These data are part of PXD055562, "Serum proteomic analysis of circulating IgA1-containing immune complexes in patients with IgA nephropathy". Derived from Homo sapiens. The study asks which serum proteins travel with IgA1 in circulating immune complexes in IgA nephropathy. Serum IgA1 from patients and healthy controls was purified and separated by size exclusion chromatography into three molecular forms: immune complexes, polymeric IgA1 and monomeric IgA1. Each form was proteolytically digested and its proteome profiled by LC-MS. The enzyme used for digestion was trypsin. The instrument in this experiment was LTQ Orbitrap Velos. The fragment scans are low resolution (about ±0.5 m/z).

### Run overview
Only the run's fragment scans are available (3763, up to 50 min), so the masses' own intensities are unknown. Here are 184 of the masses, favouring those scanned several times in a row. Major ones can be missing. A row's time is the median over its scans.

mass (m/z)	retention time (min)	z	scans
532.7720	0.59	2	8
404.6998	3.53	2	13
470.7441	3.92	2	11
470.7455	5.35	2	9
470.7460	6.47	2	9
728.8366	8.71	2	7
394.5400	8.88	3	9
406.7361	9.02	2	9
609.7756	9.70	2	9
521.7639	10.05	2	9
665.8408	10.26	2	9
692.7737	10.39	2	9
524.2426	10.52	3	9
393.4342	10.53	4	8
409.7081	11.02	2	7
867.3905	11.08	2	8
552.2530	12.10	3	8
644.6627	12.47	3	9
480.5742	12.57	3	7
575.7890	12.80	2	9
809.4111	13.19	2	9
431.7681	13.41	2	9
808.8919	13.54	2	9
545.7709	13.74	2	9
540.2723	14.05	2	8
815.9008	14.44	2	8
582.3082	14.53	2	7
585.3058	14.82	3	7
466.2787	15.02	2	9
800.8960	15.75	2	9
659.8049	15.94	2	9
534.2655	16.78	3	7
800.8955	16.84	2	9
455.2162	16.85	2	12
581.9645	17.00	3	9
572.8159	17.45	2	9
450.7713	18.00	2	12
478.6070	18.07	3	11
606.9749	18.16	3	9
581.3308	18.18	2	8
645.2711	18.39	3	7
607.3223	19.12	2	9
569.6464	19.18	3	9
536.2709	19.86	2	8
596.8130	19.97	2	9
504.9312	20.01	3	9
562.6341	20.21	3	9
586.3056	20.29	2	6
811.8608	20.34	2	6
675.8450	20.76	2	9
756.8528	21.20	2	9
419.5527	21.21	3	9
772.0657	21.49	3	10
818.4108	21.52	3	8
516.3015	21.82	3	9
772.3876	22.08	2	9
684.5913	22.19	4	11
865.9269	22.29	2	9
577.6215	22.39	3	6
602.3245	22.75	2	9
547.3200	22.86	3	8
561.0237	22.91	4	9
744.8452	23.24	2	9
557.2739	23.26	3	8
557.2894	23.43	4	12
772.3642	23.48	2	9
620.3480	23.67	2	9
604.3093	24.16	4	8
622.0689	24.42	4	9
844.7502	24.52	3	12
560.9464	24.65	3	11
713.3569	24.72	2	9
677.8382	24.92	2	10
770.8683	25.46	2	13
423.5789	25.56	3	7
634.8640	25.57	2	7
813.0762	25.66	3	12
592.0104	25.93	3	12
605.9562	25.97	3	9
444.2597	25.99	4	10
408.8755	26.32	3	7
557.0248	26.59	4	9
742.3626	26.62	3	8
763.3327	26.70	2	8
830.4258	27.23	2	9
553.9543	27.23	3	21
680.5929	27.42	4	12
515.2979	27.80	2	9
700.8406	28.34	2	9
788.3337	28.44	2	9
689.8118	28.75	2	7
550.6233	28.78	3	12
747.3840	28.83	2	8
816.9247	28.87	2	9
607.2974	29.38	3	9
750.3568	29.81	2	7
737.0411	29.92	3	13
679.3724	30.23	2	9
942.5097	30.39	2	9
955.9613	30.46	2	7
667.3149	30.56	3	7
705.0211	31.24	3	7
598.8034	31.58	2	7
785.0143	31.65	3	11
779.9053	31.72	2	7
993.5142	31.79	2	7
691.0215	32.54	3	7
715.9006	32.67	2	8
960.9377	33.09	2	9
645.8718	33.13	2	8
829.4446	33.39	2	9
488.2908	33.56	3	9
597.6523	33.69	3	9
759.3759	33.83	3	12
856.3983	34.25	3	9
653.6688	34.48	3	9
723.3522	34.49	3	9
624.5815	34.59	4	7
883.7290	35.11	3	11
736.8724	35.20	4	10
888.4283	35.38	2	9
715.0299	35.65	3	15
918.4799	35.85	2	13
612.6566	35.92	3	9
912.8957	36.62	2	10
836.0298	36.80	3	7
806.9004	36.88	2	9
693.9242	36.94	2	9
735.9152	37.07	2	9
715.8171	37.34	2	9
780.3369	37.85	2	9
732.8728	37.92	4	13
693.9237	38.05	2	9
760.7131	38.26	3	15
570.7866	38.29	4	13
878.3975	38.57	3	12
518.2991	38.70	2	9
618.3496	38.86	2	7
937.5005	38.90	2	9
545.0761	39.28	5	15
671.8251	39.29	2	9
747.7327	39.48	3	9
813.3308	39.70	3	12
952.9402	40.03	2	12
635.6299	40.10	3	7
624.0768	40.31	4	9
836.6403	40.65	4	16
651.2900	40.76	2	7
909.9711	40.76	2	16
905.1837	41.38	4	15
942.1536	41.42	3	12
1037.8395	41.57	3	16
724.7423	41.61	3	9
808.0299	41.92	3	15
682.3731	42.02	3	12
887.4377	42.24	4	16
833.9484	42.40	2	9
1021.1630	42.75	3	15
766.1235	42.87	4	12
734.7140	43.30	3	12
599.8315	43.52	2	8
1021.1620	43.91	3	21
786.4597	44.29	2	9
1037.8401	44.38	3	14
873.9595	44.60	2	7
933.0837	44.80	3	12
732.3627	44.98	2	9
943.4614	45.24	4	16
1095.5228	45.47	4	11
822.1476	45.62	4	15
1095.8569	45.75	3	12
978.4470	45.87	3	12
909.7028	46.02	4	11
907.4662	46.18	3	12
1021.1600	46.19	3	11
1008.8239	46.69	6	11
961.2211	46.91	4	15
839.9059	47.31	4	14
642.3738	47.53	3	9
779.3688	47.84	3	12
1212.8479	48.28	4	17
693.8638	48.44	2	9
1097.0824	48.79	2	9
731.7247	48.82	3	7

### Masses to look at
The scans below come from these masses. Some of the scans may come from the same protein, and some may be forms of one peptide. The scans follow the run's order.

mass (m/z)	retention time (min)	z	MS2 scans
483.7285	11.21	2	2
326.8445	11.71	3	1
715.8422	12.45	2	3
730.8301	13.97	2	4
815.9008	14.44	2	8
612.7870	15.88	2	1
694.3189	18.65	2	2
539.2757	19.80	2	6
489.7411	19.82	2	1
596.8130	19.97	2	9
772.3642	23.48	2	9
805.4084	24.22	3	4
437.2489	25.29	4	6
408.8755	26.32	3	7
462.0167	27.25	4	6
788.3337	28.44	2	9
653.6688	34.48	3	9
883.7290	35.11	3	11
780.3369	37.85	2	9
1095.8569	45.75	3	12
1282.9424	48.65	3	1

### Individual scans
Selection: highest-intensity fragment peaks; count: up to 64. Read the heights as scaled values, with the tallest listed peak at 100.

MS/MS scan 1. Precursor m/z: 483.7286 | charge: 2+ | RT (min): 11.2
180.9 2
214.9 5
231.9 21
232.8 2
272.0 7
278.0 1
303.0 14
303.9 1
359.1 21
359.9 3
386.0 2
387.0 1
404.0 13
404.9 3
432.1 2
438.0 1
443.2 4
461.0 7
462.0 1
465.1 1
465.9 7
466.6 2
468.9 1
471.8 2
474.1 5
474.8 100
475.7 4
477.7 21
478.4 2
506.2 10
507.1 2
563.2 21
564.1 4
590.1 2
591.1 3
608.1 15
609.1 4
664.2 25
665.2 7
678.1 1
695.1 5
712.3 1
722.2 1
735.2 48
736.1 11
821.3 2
Peak identities:
  272.0 y2 +PR
  359.1 y3 +S
  506.2 y4 +F
  563.2 y5 +G
  664.2 y6 +T
  735.2 y7 +A
  231.9 b2 +CQ
  303.0 b3 +A
  404.0 b4 +T
  461.0 b5 +G
  608.1 b6 +F
  695.1 b7 +S
  214.9 b2-NH3
  443.2 b5-H2O
  591.1 b6-NH3
  474.8 prec-H2O^2
  359.9 y3 13C
  404.9 b4 13C
  462.0 b5 13C
  507.1 y4 13C
  564.1 y5 13C
  609.1 b6 13C
  665.2 y6 13C
  736.1 y7 13C
Rank 1: CQATGFSPR - secure, 99%
From: Immunoglobulin heavy constant mu (IGHM, P01871) (or a close relative)

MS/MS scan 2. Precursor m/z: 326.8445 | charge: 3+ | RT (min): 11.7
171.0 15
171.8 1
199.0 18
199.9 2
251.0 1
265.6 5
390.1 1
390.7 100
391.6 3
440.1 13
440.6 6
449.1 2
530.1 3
Peak identities:
  530.1 y4
  265.6 y4^2
  390.7 y6^2 +LH
  440.1 y7^2 +V
  199.0 b2 +VV
  449.1 b4 +LH
  171.0 a2
Rank 1: VVLHPNYH - favoured, 75%
From: Haptoglobin-related protein (HPR, P00739), if the peptide is right

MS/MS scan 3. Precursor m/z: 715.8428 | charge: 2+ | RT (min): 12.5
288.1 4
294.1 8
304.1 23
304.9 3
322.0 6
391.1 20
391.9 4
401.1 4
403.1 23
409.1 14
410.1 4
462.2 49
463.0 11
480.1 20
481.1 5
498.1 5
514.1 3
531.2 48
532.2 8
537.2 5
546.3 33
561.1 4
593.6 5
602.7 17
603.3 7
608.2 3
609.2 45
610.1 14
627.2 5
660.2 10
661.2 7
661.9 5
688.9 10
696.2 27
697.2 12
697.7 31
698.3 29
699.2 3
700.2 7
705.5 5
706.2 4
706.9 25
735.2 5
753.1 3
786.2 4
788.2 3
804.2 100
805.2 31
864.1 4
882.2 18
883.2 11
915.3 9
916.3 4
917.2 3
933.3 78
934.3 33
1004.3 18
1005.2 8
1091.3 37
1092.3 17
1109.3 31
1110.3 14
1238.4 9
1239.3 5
Peak identities:
  304.1 y2 +ER
  403.1 y3 +V
  531.2 y4 +Q
  660.2 y5 +E
  804.2 y7 +SG
  933.3 y8 +E
  1004.3 y9 +A
  1091.3 y10 +S
  546.3 y10^2
  602.7 y11^2 +I
  498.1 b5
  627.2 b6 +E
  514.1 y4-NH3
  700.2 y6-NH3
  786.2 y7-H2O
  915.3 y8-H2O
  322.0 b3-H2O
  409.1 b4-H2O
  480.1 b5-H2O
  609.2 b6-H2O
  696.2 b7-H2O
  882.2 b9-H2O
  1109.3 b11-H2O
  1238.4 b12-H2O
  706.9 prec-H2O^2
  532.2 y4 13C
  610.1 b6-H2O 13C
  697.2 b7-H2O 13C
  805.2 y7 13C
  883.2 b9-H2O 13C
  934.3 y8 13C
  1005.2 y9 13C
  1092.3 y10 13C
  1110.3 b11-H2O 13C
  1239.3 b12-H2O 13C
Rank 1: EPISAESGEQVER - secure, 99%
From: Apolipoprotein L1 (APOL1, O14791)

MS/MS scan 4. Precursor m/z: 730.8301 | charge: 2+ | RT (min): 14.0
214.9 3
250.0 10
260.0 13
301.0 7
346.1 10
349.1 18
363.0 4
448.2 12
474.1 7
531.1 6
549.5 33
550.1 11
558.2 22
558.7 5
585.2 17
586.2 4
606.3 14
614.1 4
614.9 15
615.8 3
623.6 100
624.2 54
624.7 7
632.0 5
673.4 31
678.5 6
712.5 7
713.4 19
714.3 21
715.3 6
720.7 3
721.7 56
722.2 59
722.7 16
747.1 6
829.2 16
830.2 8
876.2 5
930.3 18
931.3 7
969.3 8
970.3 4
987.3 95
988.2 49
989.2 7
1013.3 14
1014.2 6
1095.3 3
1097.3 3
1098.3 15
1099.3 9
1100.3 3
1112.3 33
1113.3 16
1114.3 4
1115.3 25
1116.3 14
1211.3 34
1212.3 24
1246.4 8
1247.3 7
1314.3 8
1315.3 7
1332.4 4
Peak identities:
  250.0 y2 +CK
  349.1 y3 +V
  448.2 y4 +V
  585.2 y5 +H
  714.3 y6 +E
  829.2 y7 +D
  930.3 y8 +T
  987.3 y9 +G
  1115.3 y10 +Q
  558.2 y10^2
  1246.4 y11 +M
  623.6 y11^2
  673.4 y12^2 +V
  214.9 b2 +DV
  346.1 b3 +M
  474.1 b4 +Q
  531.1 b5 +G
  632.0 b6 +T
  747.1 b7 +D
  876.2 b8 +E
  1013.3 b9 +H
  1112.3 b10 +V
  1211.3 b11 +V
  606.3 b11^2
  1314.3 b12 +C
  969.3 y9-H2O
  1098.3 y10-NH3
  614.1 b6-H2O
  1095.3 b10-NH3
  721.7 prec-H2O^2
  586.2 y5 13C
  715.3 y6 13C
  830.2 y7 13C
  931.3 y8 13C
  988.2 y9 13C
  1014.2 b9 13C
  1099.3 y10-NH3 13C
  1113.3 b10 13C
  1116.3 y10 13C
  1212.3 b11 13C
  1247.3 y11 13C
  1315.3 b12 13C
Rank 1: DVMQGTDEHVVCK - secure, 99%
From: Immunoglobulin heavy constant mu (IGHM, P01871)

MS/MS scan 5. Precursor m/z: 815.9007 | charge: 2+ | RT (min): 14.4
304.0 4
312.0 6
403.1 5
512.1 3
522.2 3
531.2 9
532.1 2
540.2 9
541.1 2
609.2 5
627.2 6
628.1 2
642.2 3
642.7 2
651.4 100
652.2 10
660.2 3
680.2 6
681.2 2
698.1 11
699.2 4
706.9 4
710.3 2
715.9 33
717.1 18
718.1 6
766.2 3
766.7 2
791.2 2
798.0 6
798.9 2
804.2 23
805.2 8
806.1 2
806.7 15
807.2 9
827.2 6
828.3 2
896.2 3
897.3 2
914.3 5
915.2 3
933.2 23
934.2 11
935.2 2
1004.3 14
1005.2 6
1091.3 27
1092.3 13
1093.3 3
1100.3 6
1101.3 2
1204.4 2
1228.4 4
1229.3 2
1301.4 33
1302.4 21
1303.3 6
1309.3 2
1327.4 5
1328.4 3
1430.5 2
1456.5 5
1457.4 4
Relative to scan 3, the neutral mass is about 200.12 Da heavier. The peaks in common include scan 3's y2, y3, y4, y5, y7, y8, y9 and y10. Shifted by that mass: that scan's b5 to 698.1 (b7 here), b6 to 827.2 (b8 here).
Peak identities:
  304.0 y2 +ER
  403.1 y3 +V
  531.2 y4 +Q
  660.2 y5 +E
  804.2 y7 +SG
  933.2 y8 +E
  1004.3 y9 +A
  1091.3 y10 +S
  1204.4 y11 +I
  1301.4 y12 +P
  651.4 y12^2
  1430.5 y13 +E
  715.9 y13^2
  766.2 y14^2 +T
  540.2 b5
  627.2 b6 +S
  698.1 b7 +A
  827.2 b8 +E
  914.3 b9 +S
  1100.3 b11 +GE
  1228.4 b12 +Q
  1327.4 b13 +V
  1456.5 b14 +E
  312.0 b3-H2O
  522.2 b5-H2O
  609.2 b6-H2O
  680.2 b7-H2O
  896.2 b9-H2O
  512.1 a5
  806.7 prec-H2O^2
  532.1 y4 13C
  541.1 b5 13C
  628.1 b6 13C
  681.2 b7-H2O 13C
  805.2 y7 13C
  828.3 b8 13C
  934.2 y8 13C
  1005.2 y9 13C
  1092.3 y10 13C
  1101.3 b11 13C
  1229.3 b12 13C
  1302.4 y12 13C
  1328.4 b13 13C
  1457.4 b14 13C
Rank 1: VTEPISAESGEQVER - secure, 99%
From: Apolipoprotein L1 (APOL1, O14791)

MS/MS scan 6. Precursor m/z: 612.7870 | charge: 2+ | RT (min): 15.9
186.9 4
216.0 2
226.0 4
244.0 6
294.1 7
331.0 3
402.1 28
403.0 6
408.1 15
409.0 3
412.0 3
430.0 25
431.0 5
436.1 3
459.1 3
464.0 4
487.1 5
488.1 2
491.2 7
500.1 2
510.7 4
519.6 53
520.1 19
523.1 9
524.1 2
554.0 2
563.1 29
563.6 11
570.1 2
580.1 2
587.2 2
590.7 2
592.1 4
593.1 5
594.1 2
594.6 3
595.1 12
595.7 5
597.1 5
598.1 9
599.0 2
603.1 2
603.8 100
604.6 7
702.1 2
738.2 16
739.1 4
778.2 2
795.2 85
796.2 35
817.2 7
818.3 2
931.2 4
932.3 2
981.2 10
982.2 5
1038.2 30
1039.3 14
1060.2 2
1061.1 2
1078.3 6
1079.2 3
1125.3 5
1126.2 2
Peak identities:
  294.1 y2 +FK
  408.1 y3 +N
  523.1 y4 +D
  738.2 y6 +QS
  795.2 y7 +G
  981.2 y8 +W
  491.2 y8^2
  1038.2 y9 +G
  519.6 y9^2
  1125.3 y10 +S
  563.1 y10^2
  186.9 b2 +VS
  244.0 b3 +G
  430.0 b4 +W
  487.1 b5 +G
  702.1 b7 +QS
  817.2 b8 +D
  931.2 b9 +N
  1078.3 b10 +F
  592.1 y5-H2O
  593.1 y5-NH3
  778.2 y7-NH3
  226.0 b3-H2O
  412.0 b4-H2O
  597.1 b6-H2O
  598.1 b6-NH3
  216.0 a3
  402.1 a4
  459.1 a5
  587.2 a6
  603.8 prec-H2O^2
  409.0 y3 13C
  431.0 b4 13C
  488.1 b5 13C
  524.1 y4 13C
  594.1 y5-NH3 13C
  599.0 b6-NH3 13C
  739.1 y6 13C
  796.2 y7 13C
  818.3 b8 13C
  932.3 b9 13C
  982.2 y8 13C
  1039.3 y9 13C
  1079.2 b10 13C
  1126.2 y10 13C
Rank 1: VSGWGQSDNFK - secure, 99%
From: Haptoglobin-related protein (HPR, P00739)

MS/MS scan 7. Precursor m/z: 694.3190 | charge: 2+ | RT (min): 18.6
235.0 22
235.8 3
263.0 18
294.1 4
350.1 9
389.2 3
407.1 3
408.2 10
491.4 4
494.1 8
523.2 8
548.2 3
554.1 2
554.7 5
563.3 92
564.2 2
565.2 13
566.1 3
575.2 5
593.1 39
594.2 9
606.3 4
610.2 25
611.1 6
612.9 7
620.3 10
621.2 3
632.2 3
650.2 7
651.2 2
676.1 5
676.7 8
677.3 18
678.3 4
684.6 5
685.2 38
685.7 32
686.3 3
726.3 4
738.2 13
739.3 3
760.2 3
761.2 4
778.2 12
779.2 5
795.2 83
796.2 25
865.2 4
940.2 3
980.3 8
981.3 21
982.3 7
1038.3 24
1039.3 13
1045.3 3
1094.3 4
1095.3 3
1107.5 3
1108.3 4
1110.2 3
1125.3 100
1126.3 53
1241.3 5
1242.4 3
Against scan 6, this peptide measures about 163.06 Da heavier. The peaks in common include that scan's y3, y4, y6, y7, y8, y9, y10 and y10^2. Shifted by that mass: that scan's b2 to 350.1 (b3 here), b3 to 407.1 (b4 here), b4 to 593.1 (b5 here), b5 to 650.2 (b6 here), b7 to 865.2 (b8 here).
Peak identities:
  294.1 y2 +FK
  408.2 y3 +N
  523.2 y4 +D
  610.2 y5 +S
  738.2 y6 +Q
  795.2 y7 +G
  981.3 y8 +W
  1038.3 y9 +G
  1125.3 y10 +S
  563.3 y10^2
  263.0 b2 +YV
  350.1 b3 +S
  407.1 b4 +G
  593.1 b5 +W
  650.2 b6 +G
  778.2 b7 +Q
  865.2 b8 +S
  980.3 b9 +D
  1094.3 b10 +N
  1241.3 b11 +F
  1107.5 y10-H2O
  1108.3 y10-NH3
  575.2 b5-H2O
  632.2 b6-H2O
  760.2 b7-H2O
  761.2 b7-NH3
  235.0 a2
  565.2 a5
  685.2 prec-H2O^2
  594.2 b5 13C
  611.1 y5 13C
  651.2 b6 13C
  739.3 y6 13C
  779.2 b7 13C
  796.2 y7 13C
  982.3 y8 13C
  1039.3 y9 13C
  1095.3 b10 13C
  1126.3 y10 13C
  1242.4 b11 13C
Rank 1: YVSGWGQSDNFK - secure, 99%
From: Haptoglobin-related protein (HPR, P00739)

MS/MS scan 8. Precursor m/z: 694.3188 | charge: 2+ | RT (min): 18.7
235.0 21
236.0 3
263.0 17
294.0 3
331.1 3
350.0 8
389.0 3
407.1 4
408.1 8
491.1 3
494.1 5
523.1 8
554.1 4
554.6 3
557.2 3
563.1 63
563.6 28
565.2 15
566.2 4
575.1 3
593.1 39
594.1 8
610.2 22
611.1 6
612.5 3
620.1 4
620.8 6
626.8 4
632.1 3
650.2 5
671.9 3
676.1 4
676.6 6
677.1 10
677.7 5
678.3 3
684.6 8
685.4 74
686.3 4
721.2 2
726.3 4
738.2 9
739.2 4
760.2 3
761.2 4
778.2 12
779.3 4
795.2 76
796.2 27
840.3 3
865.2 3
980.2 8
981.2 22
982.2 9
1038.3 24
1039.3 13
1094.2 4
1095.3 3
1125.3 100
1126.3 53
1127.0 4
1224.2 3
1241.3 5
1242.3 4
Same precursor as scan 7 and at about the same time. Shared peaks include scan 7's y4, y5, y6, y7, y8, y9, y10 and y10^2.
Peak identities:
  294.0 y2 +FK
  408.1 y3 +N
  523.1 y4 +D
  610.2 y5 +S
  738.2 y6 +Q
  795.2 y7 +G
  981.2 y8 +W
  491.1 y8^2
  1038.3 y9 +G
  1125.3 y10 +S
  563.1 y10^2
  263.0 b2 +YV
  350.0 b3 +S
  407.1 b4 +G
  593.1 b5 +W
  650.2 b6 +G
  778.2 b7 +Q
  865.2 b8 +S
  980.2 b9 +D
  1094.2 b10 +N
  1241.3 b11 +F
  721.2 y6-NH3
  389.0 b4-H2O
  575.1 b5-H2O
  632.1 b6-H2O
  760.2 b7-H2O
  761.2 b7-NH3
  235.0 a2
  565.2 a5
  685.4 prec-H2O^2
  594.1 b5 13C
  611.1 y5 13C
  739.2 y6 13C
  779.3 b7 13C
  796.2 y7 13C
  982.2 y8 13C
  1039.3 y9 13C
  1095.3 b10 13C
  1126.3 y10 13C
  1242.3 b11 13C
Rank 1: YVSGWGQSDNFK - secure, 99%
From: Haptoglobin-related protein (HPR, P00739)

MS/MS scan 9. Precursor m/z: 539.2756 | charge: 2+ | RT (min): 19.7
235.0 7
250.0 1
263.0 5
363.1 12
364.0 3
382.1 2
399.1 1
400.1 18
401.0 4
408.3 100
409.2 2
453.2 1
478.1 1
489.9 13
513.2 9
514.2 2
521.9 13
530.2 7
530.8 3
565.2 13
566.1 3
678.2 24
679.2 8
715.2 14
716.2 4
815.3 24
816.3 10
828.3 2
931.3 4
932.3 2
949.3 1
Peak identities:
  250.0 y2 +CK
  363.1 y3 +L
  478.1 y4 +D
  565.2 y5 +S
  678.2 y6 +L
  815.3 y7 +H
  408.3 y7^2
  489.9 y8^2 +Y
  263.0 b2 +VY
  400.1 b3 +H
  513.2 b4 +L
  715.2 b6 +SD
  828.3 b7 +L
  931.3 b8 +C
  382.1 b3-H2O
  235.0 a2
  530.2 prec-H2O^2
  364.0 y3 13C
  401.0 b3 13C
  514.2 b4 13C
  566.1 y5 13C
  679.2 y6 13C
  716.2 b6 13C
  816.3 y7 13C
  932.3 b8 13C
Rank 1: VYHLSDLCK - secure, 99%
From: Immunoglobulin J chain (JCHAIN, P01591)

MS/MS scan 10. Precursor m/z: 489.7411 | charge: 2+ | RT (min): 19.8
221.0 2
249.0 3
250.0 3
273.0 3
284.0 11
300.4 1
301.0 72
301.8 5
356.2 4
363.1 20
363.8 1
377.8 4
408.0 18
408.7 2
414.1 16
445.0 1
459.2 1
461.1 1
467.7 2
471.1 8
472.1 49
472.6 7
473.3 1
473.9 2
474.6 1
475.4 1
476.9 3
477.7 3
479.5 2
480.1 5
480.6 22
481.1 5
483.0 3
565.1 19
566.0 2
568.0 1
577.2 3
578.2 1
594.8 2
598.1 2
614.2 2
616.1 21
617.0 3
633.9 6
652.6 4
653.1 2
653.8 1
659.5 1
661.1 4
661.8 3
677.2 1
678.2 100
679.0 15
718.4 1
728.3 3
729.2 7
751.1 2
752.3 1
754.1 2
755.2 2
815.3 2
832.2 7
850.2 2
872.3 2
Against scan 9, the neutral mass is about 99.07 Da lighter. Recurring here: that scan's y2, y3, y5, y6 and y7^2. Moved by the same mass: that scan's b3 to 301.0 (b2 here), b4 to 414.1 (b3 here), b6 to 616.1 (b5 here), b7 to 729.2 (b6 here), b8 to 832.2 (b7 here).
Peak identities:
  250.0 y2 +CK
  363.1 y3 +L
  565.1 y5 +SD
  678.2 y6 +L
  408.0 y7^2 +H
  301.0 b2 +YH
  414.1 b3 +L
  616.1 b5 +SD
  729.2 b6 +L
  832.2 b7 +C
  284.0 b2-NH3
  273.0 a2
  480.6 prec-H2O^2
  566.0 y5 13C
  617.0 b5 13C
  679.0 y6 13C
Rank 1: YHLSDLCK - secure, 99%
From: Immunoglobulin J chain (JCHAIN, P01591)

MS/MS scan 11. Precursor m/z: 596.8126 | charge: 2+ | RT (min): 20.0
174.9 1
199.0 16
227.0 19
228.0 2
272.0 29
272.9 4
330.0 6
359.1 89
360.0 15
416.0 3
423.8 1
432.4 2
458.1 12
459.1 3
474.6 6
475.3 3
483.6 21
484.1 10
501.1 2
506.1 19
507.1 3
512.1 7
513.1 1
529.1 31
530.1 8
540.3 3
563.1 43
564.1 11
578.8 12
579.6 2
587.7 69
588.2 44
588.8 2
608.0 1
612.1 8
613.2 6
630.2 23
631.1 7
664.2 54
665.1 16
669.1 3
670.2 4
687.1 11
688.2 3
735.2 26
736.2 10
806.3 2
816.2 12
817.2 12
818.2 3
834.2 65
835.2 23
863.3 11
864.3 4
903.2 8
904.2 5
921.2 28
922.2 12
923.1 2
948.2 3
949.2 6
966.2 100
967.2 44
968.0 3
Compared with scan 1, this peptide measures about 226.17 Da heavier. Shared peaks include that scan's y2, y3, y4, y5, y6 and y7. Shifted by that mass: scan 1's b2 to 458.1 (b4 here), b3 to 529.1 (b5 here), b4 to 630.2 (b6 here), b5 to 687.1 (b7 here), b6 to 834.2 (b8 here).
Peak identities:
  174.9 y1 +R
  272.0 y2 +P
  359.1 y3 +S
  506.1 y4 +F
  563.1 y5 +G
  664.2 y6 +T
  735.2 y7 +A
  863.3 y8 +Q
  966.2 y9 +C
  483.6 y9^2
  540.3 y10^2 +I
  227.0 b2 +LI
  330.0 b3 +C
  458.1 b4 +Q
  529.1 b5 +A
  630.2 b6 +T
  687.1 b7 +G
  834.2 b8 +F
  921.2 b9 +S
  948.2 y9-H2O
  949.2 y9-NH3
  474.6 y9-H2O^2
  512.1 b5-NH3
  612.1 b6-H2O
  669.1 b7-H2O
  670.2 b7-NH3
  816.2 b8-H2O
  903.2 b9-H2O
  199.0 a2
  501.1 a5
  587.7 prec-H2O^2
  360.0 y3 13C
  459.1 b4 13C
  507.1 y4 13C
  513.1 b5-NH3 13C
  530.1 b5 13C
  564.1 y5 13C
  631.1 b6 13C
  665.1 y6 13C
  688.2 b7 13C
  736.2 y7 13C
  835.2 b8 13C
  864.3 y8 13C
  922.2 b9 13C
  967.2 y9 13C
Rank 1: LICQATGFSPR - secure, 99%
From: Immunoglobulin heavy constant mu (IGHM, P01871) (or a close relative)

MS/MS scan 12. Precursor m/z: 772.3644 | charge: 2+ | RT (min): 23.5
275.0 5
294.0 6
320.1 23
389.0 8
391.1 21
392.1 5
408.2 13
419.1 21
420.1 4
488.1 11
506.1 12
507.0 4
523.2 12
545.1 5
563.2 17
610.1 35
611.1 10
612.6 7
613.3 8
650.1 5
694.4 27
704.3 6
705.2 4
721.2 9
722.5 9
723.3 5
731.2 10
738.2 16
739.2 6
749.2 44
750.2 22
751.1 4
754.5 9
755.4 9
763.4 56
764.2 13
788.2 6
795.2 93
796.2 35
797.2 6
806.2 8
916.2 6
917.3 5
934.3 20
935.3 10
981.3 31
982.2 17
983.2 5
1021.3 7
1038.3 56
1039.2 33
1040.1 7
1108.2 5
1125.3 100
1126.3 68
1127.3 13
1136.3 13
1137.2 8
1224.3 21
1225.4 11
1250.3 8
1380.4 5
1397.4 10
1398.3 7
Against scan 7, this peptide measures about 156.09 Da heavier. Recurring here: that scan's y3, y4, y5, y6, y7, y8, y9 and y10. Moved by the same mass: that scan's b2 to 419.1 (b4 here), b3 to 506.1 (b5 here), b4 to 563.2 (b6 here), b5 to 749.2 (b7 here), b6 to 806.2 (b8 here).
Peak identities:
  294.0 y2 +FK
  408.2 y3 +N
  523.2 y4 +D
  610.1 y5 +S
  738.2 y6 +Q
  795.2 y7 +G
  981.3 y8 +W
  1038.3 y9 +G
  1125.3 y10 +S
  1224.3 y11 +V
  612.6 y11^2
  694.4 y12^2 +Y
  320.1 b3 +VGY
  419.1 b4 +V
  506.1 b5 +S
  563.2 b6 +G
  749.2 b7 +W
  806.2 b8 +G
  934.3 b9 +Q
  1136.3 b11 +SD
  1250.3 b12 +N
  1397.4 b13 +F
  721.2 y6-NH3
  389.0 y7-H2O^2
  488.1 b5-H2O
  545.1 b6-H2O
  731.2 b7-H2O
  788.2 b8-H2O
  916.2 b9-H2O
  1380.4 b13-NH3
  391.1 a4
  763.4 prec-H2O^2
  420.1 b4 13C
  507.0 b5 13C
  611.1 y5 13C
  739.2 y6 13C
  750.2 b7 13C
  796.2 y7 13C
  935.3 b9 13C
  982.2 y8 13C
  1039.2 y9 13C
  1126.3 y10 13C
  1137.2 b11 13C
  1225.4 y11 13C
  1398.3 b13 13C
Rank 1: VGYVSGWGQSDNFK - secure, 99%
From: Haptoglobin-related protein (HPR, P00739)

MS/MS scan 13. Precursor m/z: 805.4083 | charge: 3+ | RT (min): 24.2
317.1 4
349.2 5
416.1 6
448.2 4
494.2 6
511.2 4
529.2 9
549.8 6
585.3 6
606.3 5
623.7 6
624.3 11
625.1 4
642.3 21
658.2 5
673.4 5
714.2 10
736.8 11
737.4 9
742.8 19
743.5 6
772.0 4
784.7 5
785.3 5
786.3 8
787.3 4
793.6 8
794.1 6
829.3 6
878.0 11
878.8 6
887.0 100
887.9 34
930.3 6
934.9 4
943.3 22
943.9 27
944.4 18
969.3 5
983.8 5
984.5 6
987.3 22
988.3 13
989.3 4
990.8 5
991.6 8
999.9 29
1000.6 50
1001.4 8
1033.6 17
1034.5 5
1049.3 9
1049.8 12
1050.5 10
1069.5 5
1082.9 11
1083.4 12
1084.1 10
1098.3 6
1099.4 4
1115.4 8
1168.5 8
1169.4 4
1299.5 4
Against scan 4, this peptide measures about 953.56 Da heavier. Shared peaks include scan 4's y4, y6, y7, y8, y9, y10, y11^2 and y12^2. Shifted by that mass, divided by the ion's charge: that scan's b2 to 1168.5 (b11 here), b3 to 1299.5 (b12 here), b11^2 to 1083.4 (b20^2 here).
Peak identities:
  349.2 y3 +VCK
  448.2 y4 +V
  714.2 y6 +EH
  829.3 y7 +D
  930.3 y8 +T
  987.3 y9 +G
  494.2 y9^2
  1115.4 y10 +Q
  623.7 y11^2 +M
  673.4 y12^2 +V
  887.0 y16^2
  943.9 y17^2 +L
  999.9 y18^2 +L
  1049.8 y19^2 +V
  317.1 b3 +TSQ
  416.1 b4 +V
  529.2 b5 +L
  642.3 b6 +L
  1069.5 b10
  1168.5 b11 +V
  1299.5 b12 +M
  793.6 b15^2 +QGT
  983.8 b18^2 +DEH
  1033.6 b19^2 +V
  1083.4 b20^2 +V
  969.3 y9-H2O
  878.0 y16-H2O^2
  511.2 b5-H2O
  624.3 b6-H2O
  742.8 b14^2 or y20^3
  625.1 b6-H2O 13C
  988.3 y9 13C
  1169.4 b11 13C
Rank 1: TSQVLLPSKDVMQGTDEHVVCK - secure, 99%
From: Immunoglobulin heavy constant mu (IGHM, P01871)

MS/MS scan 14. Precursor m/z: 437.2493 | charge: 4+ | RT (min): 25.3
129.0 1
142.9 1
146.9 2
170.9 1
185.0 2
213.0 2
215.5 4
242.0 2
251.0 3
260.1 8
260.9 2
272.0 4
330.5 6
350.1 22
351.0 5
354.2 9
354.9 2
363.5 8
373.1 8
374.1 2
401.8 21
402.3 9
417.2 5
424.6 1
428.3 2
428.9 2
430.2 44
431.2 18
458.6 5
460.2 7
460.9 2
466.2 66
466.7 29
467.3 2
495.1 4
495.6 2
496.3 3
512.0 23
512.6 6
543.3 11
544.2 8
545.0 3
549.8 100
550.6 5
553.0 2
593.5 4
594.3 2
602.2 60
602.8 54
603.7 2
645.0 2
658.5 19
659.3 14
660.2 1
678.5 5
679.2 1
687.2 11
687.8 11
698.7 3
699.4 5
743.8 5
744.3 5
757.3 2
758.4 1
Peak identities:
  260.1 y2 +IK
  373.1 y3 +L
  430.2 y4 +G
  543.3 y5 +I
  757.3 y7 +VD
  698.7 y12^2
  466.2 y12^3
  549.8 y14^3 +LH
  350.1 b3 +VLH
  495.1 b8^2
  602.2 b10^2 +VD
  401.8 b10^3
  687.8 b12^2 +IG
  743.8 b13^2 +L
  512.0 y9^2 or y13^3
  658.5 y6 or b11^2
  351.0 b3 13C
  374.1 y3 13C
  758.4 y7 13C
Rank 1: VLHPNYHQVDIGLIK - secure, 99%
From: Haptoglobin-related protein (HPR, P00739)

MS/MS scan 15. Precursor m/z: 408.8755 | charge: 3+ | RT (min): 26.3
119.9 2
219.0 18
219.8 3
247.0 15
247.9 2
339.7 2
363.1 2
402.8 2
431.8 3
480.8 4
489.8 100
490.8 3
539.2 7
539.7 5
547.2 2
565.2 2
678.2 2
Relative to scan 9, this peptide measures about 147.07 Da heavier. Shared peaks include that scan's y3, y5, y6 and y8^2.
Peak identities:
  363.1 y3 +LCK
  565.2 y5 +SD
  678.2 y6 +L
  489.8 y8^2 +YH
  539.2 y9^2 +V
  247.0 b2 +FV
  431.8 b7^2
  480.8 y8-H2O^2
  219.0 a2
Rank 1: FVYHLSDLCK - secure, 99%
From: Immunoglobulin J chain (JCHAIN, P01591)

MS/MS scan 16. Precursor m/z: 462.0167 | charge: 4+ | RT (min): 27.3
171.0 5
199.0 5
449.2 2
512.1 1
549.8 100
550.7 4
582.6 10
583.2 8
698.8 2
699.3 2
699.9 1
Peak identities:
  549.8 y14^3
  582.6 y15^3 +V
  199.0 b2 +VV
  449.2 b4 +LH
  171.0 a2
Rank 1: VVLHPNYHQVDIGLIK - probable, 90%
From: Haptoglobin-related protein (HPR, P00739)

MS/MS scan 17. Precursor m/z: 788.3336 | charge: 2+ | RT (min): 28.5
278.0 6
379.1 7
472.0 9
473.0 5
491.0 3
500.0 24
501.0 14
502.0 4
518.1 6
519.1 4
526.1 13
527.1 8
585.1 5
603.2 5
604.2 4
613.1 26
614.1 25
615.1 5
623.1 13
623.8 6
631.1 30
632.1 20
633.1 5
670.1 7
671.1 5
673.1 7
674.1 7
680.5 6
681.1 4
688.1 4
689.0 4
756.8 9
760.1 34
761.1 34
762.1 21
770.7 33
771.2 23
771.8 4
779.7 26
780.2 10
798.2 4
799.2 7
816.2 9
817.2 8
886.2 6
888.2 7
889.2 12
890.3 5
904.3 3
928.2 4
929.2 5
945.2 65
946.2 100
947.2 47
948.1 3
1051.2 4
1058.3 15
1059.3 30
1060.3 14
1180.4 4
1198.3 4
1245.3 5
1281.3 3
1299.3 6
Peak identities:
  278.0 y2 +CR
  379.1 y3 +T
  526.1 y4 +F
  673.1 y5 +M(ox)
  760.1 y6 +S
  888.2 y7 +Q
  945.2 y8 +G
  1058.3 y9 +L
  623.1 y10^2 +W
  518.1 b4
  631.1 b5 +L
  688.1 b6 +G
  816.2 b7 +Q
  928.2 y8-NH3
  500.0 b4-H2O
  613.1 b5-H2O
  670.1 b6-H2O
  798.2 b7-H2O
  799.2 b7-NH3
  886.2 b8-NH3
  1180.4 b10-NH3
  1281.3 b11-NH3
  603.2 a5
  780.2 prec-NH3^2
Rank 1: ESDWLGQSM(ox)FTCR - secure, 99%
From: Immunoglobulin heavy constant mu (IGHM, P01871)

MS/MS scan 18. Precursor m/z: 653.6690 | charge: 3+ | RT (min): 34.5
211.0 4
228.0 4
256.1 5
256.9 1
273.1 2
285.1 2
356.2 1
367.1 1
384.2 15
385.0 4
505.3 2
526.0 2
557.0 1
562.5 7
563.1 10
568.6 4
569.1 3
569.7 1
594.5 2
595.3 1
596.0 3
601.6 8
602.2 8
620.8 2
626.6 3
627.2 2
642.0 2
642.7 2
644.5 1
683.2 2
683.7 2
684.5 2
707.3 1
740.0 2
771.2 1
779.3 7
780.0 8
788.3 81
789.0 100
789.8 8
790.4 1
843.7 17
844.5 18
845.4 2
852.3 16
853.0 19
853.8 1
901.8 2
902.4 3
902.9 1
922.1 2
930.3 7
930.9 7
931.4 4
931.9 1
Peak identities:
  740.0 y13^2
  788.3 y14^2 +P
  852.3 y15^2 +Q
  256.1 b3 +VGV
  384.2 b4 +Q
  843.7 y15-H2O^2
  563.1 y15-NH3^3 or y15-H2O^3
  385.0 b4 13C
Rank 1: VGVQPILNEHTFCVGMSK - secure, 99%
From: Haptoglobin-related protein (HPR, P00739)

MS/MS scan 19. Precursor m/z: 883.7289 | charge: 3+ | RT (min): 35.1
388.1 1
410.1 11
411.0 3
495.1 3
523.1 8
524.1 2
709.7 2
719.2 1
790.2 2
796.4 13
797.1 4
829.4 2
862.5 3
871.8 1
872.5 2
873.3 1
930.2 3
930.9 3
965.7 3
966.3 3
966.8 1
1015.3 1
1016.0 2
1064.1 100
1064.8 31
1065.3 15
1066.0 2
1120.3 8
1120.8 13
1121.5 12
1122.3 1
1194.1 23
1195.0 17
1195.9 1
Peak identities:
  930.2 y16^2
  966.3 y17^2 +A
  1064.1 y19^2 +PV
  1120.8 y20^2 +L
  1194.1 y21^2 +M(ox)
  796.4 y21^3
  410.1 b3 +YVM(ox)
  523.1 b4 +L
  495.1 a4
  411.0 b3 13C
  524.1 b4 13C
Rank 1: YVM(ox)LPVADQYDCITHYEGSTCPK - probable, 90%
From: Haptoglobin-related protein (HPR, P00739)

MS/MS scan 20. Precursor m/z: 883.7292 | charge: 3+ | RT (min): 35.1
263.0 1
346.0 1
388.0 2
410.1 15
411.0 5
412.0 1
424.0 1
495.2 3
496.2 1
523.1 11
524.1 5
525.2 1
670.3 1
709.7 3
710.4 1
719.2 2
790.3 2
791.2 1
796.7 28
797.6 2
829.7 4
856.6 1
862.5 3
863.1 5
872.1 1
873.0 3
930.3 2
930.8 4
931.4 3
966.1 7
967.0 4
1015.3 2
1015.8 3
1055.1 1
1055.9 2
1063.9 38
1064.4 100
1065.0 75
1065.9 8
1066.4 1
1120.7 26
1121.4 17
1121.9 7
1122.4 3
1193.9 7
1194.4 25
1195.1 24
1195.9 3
Same precursor as scan 19 and at about the same time. Shared peaks include scan 19's b3, b4, y17^2, y19^2, y20^2, y21^2 and y21^3.
Peak identities:
  873.0 y15^2
  930.8 y16^2 +D
  966.1 y17^2 +A
  1015.8 y18^2 +V
  1064.4 y19^2 +P
  709.7 y19^3
  1120.7 y20^2 +L
  1193.9 y21^2 +M(ox)
  796.7 y21^3
  410.1 b3 +YVM(ox)
  523.1 b4 +L
  495.2 a4
  411.0 b3 13C
  524.1 b4 13C
Rank 1: YVM(ox)LPVADQYDCITHYEGSTCPK - probable, 90%
From: Haptoglobin-related protein (HPR, P00739)

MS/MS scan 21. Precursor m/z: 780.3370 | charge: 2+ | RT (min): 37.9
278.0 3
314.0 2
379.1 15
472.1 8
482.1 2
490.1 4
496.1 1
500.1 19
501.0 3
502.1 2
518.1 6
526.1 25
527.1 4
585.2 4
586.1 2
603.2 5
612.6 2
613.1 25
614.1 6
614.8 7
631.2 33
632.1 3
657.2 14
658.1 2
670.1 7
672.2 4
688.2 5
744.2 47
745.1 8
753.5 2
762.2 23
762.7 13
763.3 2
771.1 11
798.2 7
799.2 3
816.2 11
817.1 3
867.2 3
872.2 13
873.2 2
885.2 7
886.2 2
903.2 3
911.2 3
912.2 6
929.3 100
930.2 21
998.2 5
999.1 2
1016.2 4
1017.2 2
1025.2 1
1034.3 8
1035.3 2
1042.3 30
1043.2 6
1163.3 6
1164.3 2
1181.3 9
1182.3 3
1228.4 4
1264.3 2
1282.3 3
Against scan 17, the neutral mass is about 15.99 Da lighter. Shared peaks include that scan's b4, b5, b6, b7, y2, y3 and y4. Moved by the same mass: that scan's y5 to 657.2, y6 to 744.2, y7 to 872.2, y8 to 929.3, y9 to 1042.3.
Peak identities:
  278.0 y2 +CR
  379.1 y3 +T
  526.1 y4 +F
  657.2 y5 +M
  744.2 y6 +S
  872.2 y7 +Q
  929.3 y8 +G
  1042.3 y9 +L
  1228.4 y10 +W
  614.8 y10^2
  672.2 y11^2 +D
  518.1 b4
  631.2 b5 +L
  688.2 b6 +G
  816.2 b7 +Q
  903.2 b8 +S
  1034.3 b9 +M
  1181.3 b10 +F
  1282.3 b11 +T
  911.2 y8-H2O
  912.2 y8-NH3
  314.0 b3-H2O
  500.1 b4-H2O
  613.1 b5-H2O
  670.1 b6-H2O
  798.2 b7-H2O
  885.2 b8-H2O
  1016.2 b9-H2O
  1163.3 b10-H2O
  490.1 a4
  603.2 a5
  771.1 prec-H2O^2
  527.1 y4 13C
  614.1 b5-H2O 13C
  632.1 b5 13C
  658.1 y5 13C
  745.1 y6 13C
  817.1 b7 13C
  873.2 y7 13C
  930.2 y8 13C
  1035.3 b9 13C
  1043.2 y9 13C
  1182.3 b10 13C
Rank 1: ESDWLGQSMFTCR - secure, 99%
From: Immunoglobulin heavy constant mu (IGHM, P01871)

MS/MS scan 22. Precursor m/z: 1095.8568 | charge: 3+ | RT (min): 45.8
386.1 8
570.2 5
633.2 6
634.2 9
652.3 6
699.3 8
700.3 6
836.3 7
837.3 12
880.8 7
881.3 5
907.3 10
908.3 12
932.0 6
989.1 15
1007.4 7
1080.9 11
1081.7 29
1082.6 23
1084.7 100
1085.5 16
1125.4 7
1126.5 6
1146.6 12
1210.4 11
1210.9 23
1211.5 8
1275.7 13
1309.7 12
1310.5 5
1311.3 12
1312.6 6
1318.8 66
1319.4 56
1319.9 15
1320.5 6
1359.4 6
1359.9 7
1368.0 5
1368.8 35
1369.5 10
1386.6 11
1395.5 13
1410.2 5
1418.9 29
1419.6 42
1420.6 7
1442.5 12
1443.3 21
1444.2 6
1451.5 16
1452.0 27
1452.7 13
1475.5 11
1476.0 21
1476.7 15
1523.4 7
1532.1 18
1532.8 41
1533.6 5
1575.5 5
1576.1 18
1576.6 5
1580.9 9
Peak identities:
  386.1 y3 +PNR
  570.2 y5 +AL
  699.3 y6 +E
  836.3 y7 +H
  1309.7 y12
  880.8 y16^2
  1080.9 y19^2 +WNT
  1210.4 y21^2 +EE
  1368.0 y24^2 +VSE
  1125.4 b10
  989.1 b17^2
  633.2 b6-H2O
  907.3 y8 or b16^2
  1126.5 b10 13C
Rank 1: HSILTVSEEEWNTGETYTCVVAHEALPNR - probable, 90%
From: Immunoglobulin heavy constant mu (IGHM, P01871)

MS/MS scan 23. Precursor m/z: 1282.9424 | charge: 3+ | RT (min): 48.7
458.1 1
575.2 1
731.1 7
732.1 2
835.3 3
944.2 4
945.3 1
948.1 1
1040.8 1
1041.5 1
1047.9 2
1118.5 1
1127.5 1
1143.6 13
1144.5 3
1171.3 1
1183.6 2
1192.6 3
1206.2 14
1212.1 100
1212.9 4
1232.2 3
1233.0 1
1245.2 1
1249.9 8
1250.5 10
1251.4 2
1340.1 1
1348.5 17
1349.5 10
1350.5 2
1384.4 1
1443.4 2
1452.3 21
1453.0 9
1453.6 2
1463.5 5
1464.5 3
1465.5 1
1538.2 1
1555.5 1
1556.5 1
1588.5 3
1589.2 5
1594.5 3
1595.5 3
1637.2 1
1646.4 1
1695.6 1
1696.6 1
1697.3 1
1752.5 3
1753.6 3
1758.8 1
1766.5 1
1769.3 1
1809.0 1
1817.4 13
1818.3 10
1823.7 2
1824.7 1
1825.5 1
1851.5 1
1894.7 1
Peak identities:
  835.3 y7
  1348.5 y12
  1752.5 y16
  1894.7 y18 +AA
  1232.2 y23^2
  1452.3 y27^2
  1588.5 y30^2 +TGD
  1817.4 y35^2
  1212.1 y35^3
  944.2 b10
  1047.9 b21^2
  1192.6 b24^2 +GTM
  1250.5 b25^2 +D
  1453.6 a15
  1206.2 y35-NH3^3 or y35-H2O^3
  945.3 b10 13C
  1349.5 y12 13C
  1753.6 y16 13C
Rank 1: NVPSGTDTGDPQSKPLGDWAAGTMDPESSIFIEDAIK - secure, 99%
From: Apolipoprotein L1 (APOL1, O14791)

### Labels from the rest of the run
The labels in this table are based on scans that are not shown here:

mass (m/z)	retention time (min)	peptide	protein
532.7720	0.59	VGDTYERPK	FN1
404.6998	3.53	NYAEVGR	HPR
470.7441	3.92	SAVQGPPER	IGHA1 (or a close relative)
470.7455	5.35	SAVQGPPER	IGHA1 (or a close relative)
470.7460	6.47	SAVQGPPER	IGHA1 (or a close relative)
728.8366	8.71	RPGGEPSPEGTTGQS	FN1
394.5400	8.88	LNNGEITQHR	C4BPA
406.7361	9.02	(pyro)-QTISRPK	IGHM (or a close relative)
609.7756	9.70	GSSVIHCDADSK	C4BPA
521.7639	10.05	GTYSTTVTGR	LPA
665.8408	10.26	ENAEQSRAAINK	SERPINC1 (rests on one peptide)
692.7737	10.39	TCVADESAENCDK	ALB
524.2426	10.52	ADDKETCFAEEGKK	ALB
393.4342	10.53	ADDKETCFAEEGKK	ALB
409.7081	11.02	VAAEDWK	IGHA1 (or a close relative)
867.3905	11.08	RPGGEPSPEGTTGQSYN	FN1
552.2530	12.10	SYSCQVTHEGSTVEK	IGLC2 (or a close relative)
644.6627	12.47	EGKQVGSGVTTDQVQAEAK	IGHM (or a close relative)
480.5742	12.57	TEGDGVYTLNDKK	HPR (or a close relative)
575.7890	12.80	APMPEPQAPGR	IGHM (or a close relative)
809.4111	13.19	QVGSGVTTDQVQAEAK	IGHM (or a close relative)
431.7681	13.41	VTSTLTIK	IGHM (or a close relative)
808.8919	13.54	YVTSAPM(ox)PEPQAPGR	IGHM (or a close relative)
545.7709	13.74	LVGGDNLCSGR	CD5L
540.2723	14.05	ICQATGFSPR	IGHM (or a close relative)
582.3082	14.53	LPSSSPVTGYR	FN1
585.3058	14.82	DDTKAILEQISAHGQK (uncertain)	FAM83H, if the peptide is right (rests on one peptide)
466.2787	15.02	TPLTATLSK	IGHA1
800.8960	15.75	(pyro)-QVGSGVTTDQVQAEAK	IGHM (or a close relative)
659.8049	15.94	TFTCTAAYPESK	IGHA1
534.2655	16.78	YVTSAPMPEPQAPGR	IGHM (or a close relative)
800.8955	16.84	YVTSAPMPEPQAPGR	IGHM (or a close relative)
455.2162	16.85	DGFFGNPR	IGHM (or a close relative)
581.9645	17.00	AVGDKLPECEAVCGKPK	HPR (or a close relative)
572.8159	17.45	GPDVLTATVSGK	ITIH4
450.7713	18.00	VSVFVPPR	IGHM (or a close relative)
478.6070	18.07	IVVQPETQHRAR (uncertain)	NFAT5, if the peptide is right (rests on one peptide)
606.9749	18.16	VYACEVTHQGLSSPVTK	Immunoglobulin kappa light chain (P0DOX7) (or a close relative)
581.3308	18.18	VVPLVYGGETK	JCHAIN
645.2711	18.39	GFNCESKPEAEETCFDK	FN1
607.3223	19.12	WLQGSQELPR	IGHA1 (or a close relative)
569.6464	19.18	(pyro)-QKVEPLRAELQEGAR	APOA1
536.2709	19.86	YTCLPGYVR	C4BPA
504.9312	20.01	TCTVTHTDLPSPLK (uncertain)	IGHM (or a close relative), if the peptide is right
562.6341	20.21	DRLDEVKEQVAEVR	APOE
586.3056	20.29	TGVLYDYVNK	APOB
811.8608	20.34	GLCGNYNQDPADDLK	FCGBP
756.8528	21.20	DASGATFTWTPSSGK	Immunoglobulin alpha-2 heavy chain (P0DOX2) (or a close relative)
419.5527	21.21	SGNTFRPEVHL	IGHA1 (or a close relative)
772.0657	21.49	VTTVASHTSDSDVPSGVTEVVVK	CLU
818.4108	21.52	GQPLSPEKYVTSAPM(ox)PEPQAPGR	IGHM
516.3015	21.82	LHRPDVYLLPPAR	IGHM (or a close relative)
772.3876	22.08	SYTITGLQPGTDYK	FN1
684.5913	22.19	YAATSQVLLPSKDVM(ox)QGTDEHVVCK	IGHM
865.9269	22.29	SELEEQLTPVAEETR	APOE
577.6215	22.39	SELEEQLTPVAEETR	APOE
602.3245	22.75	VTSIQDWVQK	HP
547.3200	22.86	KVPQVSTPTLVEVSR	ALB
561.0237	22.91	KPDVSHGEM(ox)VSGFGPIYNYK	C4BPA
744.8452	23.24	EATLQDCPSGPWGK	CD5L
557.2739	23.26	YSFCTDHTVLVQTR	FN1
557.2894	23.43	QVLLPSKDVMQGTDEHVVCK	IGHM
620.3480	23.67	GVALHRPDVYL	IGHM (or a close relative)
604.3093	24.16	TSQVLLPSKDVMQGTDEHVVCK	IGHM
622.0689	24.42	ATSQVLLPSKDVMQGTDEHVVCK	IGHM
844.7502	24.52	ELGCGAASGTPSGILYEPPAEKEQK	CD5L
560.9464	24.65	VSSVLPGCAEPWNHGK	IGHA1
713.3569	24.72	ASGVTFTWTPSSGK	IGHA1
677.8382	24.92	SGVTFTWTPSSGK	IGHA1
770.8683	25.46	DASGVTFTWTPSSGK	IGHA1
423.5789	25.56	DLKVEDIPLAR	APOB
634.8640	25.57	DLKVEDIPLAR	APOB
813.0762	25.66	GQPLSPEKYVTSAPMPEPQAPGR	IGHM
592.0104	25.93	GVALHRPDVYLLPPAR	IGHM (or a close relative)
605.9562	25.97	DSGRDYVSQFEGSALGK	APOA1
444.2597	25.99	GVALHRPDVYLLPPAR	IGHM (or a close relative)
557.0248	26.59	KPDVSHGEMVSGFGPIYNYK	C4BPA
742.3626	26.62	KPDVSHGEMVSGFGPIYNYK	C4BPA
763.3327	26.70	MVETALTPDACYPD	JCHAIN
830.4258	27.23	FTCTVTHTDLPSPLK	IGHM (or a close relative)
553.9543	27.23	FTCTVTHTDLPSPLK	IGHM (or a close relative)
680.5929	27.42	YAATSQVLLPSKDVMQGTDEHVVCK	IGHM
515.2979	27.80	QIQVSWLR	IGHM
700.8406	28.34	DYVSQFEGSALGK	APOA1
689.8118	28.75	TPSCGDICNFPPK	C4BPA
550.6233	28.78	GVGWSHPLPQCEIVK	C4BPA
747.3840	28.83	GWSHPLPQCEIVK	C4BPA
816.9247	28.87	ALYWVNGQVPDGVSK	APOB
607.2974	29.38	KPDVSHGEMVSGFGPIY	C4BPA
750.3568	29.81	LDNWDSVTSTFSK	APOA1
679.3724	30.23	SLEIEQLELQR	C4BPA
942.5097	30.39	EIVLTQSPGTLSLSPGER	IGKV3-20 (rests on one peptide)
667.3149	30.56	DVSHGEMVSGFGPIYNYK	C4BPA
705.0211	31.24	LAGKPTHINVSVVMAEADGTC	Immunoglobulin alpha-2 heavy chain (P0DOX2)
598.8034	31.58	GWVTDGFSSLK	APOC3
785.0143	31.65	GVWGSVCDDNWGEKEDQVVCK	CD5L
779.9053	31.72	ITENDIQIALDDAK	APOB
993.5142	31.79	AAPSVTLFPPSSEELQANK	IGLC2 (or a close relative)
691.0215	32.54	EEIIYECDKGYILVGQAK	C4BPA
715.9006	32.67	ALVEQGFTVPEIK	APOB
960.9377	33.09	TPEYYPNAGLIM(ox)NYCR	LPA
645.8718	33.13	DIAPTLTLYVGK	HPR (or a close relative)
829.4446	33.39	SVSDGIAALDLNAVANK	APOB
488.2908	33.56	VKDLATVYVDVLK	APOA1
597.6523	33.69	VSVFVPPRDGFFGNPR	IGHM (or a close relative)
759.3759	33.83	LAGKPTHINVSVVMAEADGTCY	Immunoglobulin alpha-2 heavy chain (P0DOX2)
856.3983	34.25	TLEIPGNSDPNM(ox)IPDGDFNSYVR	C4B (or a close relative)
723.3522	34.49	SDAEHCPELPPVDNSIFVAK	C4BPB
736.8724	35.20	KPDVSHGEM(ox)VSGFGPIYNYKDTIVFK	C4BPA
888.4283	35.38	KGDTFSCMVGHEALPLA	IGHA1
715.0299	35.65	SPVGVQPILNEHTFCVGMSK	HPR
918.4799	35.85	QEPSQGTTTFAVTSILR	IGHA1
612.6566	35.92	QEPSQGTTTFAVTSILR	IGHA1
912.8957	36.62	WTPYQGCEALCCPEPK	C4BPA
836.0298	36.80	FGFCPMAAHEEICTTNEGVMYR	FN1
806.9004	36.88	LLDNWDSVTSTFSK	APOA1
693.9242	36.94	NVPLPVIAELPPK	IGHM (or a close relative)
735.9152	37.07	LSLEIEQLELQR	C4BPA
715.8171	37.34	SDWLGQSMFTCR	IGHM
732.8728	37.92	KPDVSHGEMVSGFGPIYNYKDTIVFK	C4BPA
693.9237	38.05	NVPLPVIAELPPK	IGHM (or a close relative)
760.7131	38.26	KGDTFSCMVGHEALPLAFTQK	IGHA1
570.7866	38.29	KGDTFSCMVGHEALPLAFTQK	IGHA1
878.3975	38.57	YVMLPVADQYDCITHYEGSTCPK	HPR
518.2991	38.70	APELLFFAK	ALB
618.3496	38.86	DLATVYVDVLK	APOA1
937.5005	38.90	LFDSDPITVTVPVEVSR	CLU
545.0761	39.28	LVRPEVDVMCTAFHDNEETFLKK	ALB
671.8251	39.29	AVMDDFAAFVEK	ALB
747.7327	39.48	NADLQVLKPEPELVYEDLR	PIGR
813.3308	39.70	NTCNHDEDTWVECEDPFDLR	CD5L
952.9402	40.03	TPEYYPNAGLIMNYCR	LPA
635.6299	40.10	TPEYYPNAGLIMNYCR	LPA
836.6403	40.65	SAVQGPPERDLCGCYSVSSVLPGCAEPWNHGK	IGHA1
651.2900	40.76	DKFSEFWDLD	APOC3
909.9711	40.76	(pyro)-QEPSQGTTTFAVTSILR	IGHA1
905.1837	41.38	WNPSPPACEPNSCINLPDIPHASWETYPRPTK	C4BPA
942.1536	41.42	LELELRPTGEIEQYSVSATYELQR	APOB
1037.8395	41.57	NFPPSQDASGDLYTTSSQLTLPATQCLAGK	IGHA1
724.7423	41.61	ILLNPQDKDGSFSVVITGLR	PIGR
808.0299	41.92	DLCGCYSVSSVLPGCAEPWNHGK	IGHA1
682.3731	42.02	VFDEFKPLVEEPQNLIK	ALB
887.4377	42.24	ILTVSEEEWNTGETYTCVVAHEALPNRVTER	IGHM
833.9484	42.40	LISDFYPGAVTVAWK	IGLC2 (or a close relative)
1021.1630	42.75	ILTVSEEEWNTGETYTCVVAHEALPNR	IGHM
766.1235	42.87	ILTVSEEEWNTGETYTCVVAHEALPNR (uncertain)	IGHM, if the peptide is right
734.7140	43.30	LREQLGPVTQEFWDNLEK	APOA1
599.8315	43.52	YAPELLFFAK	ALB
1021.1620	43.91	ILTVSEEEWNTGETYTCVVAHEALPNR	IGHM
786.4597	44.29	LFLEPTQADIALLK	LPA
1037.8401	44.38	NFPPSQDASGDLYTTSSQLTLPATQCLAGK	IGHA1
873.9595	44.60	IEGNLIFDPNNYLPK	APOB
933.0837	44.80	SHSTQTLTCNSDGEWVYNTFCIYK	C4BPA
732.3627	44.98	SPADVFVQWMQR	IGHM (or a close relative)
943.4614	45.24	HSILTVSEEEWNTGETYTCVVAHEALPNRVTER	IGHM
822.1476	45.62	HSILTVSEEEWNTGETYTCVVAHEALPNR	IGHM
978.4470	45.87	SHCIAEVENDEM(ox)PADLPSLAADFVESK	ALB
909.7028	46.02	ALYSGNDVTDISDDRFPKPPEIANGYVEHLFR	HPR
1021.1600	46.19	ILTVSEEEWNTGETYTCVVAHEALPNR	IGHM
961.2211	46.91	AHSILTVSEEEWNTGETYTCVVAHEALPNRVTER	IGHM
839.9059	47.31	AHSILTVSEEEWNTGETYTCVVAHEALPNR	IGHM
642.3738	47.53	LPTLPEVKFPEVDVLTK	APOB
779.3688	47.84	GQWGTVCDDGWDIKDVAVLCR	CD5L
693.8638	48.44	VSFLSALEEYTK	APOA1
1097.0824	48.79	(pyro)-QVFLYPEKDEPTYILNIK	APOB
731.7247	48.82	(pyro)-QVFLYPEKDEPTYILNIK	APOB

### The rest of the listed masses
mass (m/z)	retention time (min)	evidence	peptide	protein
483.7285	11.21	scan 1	CQATGFSPR	IGHM (or a close relative)
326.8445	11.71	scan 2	VVLHPNYH (uncertain)	HPR, if the peptide is right
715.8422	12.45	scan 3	EPISAESGEQVER	APOL1
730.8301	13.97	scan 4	DVMQGTDEHVVCK	IGHM
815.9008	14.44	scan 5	VTEPISAESGEQVER	APOL1
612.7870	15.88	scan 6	VSGWGQSDNFK	HPR
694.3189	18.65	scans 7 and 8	YVSGWGQSDNFK	HPR
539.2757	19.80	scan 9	VYHLSDLCK	JCHAIN
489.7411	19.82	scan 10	YHLSDLCK	JCHAIN
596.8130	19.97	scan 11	LICQATGFSPR	IGHM (or a close relative)
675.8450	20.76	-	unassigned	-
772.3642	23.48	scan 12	VGYVSGWGQSDNFK	HPR
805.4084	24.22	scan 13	TSQVLLPSKDVMQGTDEHVVCK	IGHM
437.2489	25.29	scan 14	VLHPNYHQVDIGLIK	HPR
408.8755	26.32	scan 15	FVYHLSDLCK	JCHAIN
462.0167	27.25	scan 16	VVLHPNYHQVDIGLIK	HPR
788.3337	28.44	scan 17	ESDWLGQSM(ox)FTCR	IGHM
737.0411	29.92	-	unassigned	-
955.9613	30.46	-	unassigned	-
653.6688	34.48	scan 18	VGVQPILNEHTFCVGMSK	HPR
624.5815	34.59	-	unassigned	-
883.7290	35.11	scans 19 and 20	YVM(ox)LPVADQYDCITHYEGSTCPK	HPR
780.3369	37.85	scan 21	ESDWLGQSMFTCR	IGHM
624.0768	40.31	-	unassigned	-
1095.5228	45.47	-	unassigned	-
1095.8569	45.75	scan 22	HSILTVSEEEWNTGETYTCVVAHEALPNR	IGHM
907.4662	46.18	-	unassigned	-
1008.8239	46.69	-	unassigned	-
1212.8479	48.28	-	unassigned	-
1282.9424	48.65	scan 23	NVPSGTDTGDPQSKPLGDWAAGTMDPESSIFIEDAIK	APOL1

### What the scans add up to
- Scans 1, 4, 11, 13, 17, 21 and 22: 6 peptides of Immunoglobulin heavy constant mu (IGHM, P01871). These scans cover residues 68-89, 132-142, 186-198 and 395-423 of its 474 residues. 2 of the peptides could also come from a close relative.
- Scans 3, 5 and 23: 3 peptides of Apolipoprotein L1 (APOL1, O14791). These scans cover residues 37-73 and 306-320 of its 398 residues.
- Scans 6, 7, 8, 12, 14, 16, 18, 19 and 20: 7 peptides of Haptoglobin-related protein (HPR, P00739). These scans cover residues 178-193, 220-233, 240-262 and 270-287 of its 348 residues. Scan 2 may belong here too.
- Scans 9, 10 and 15: 3 peptides of Immunoglobulin J chain (JCHAIN, P01591). These scans cover residues 83-92 of its 159 residues.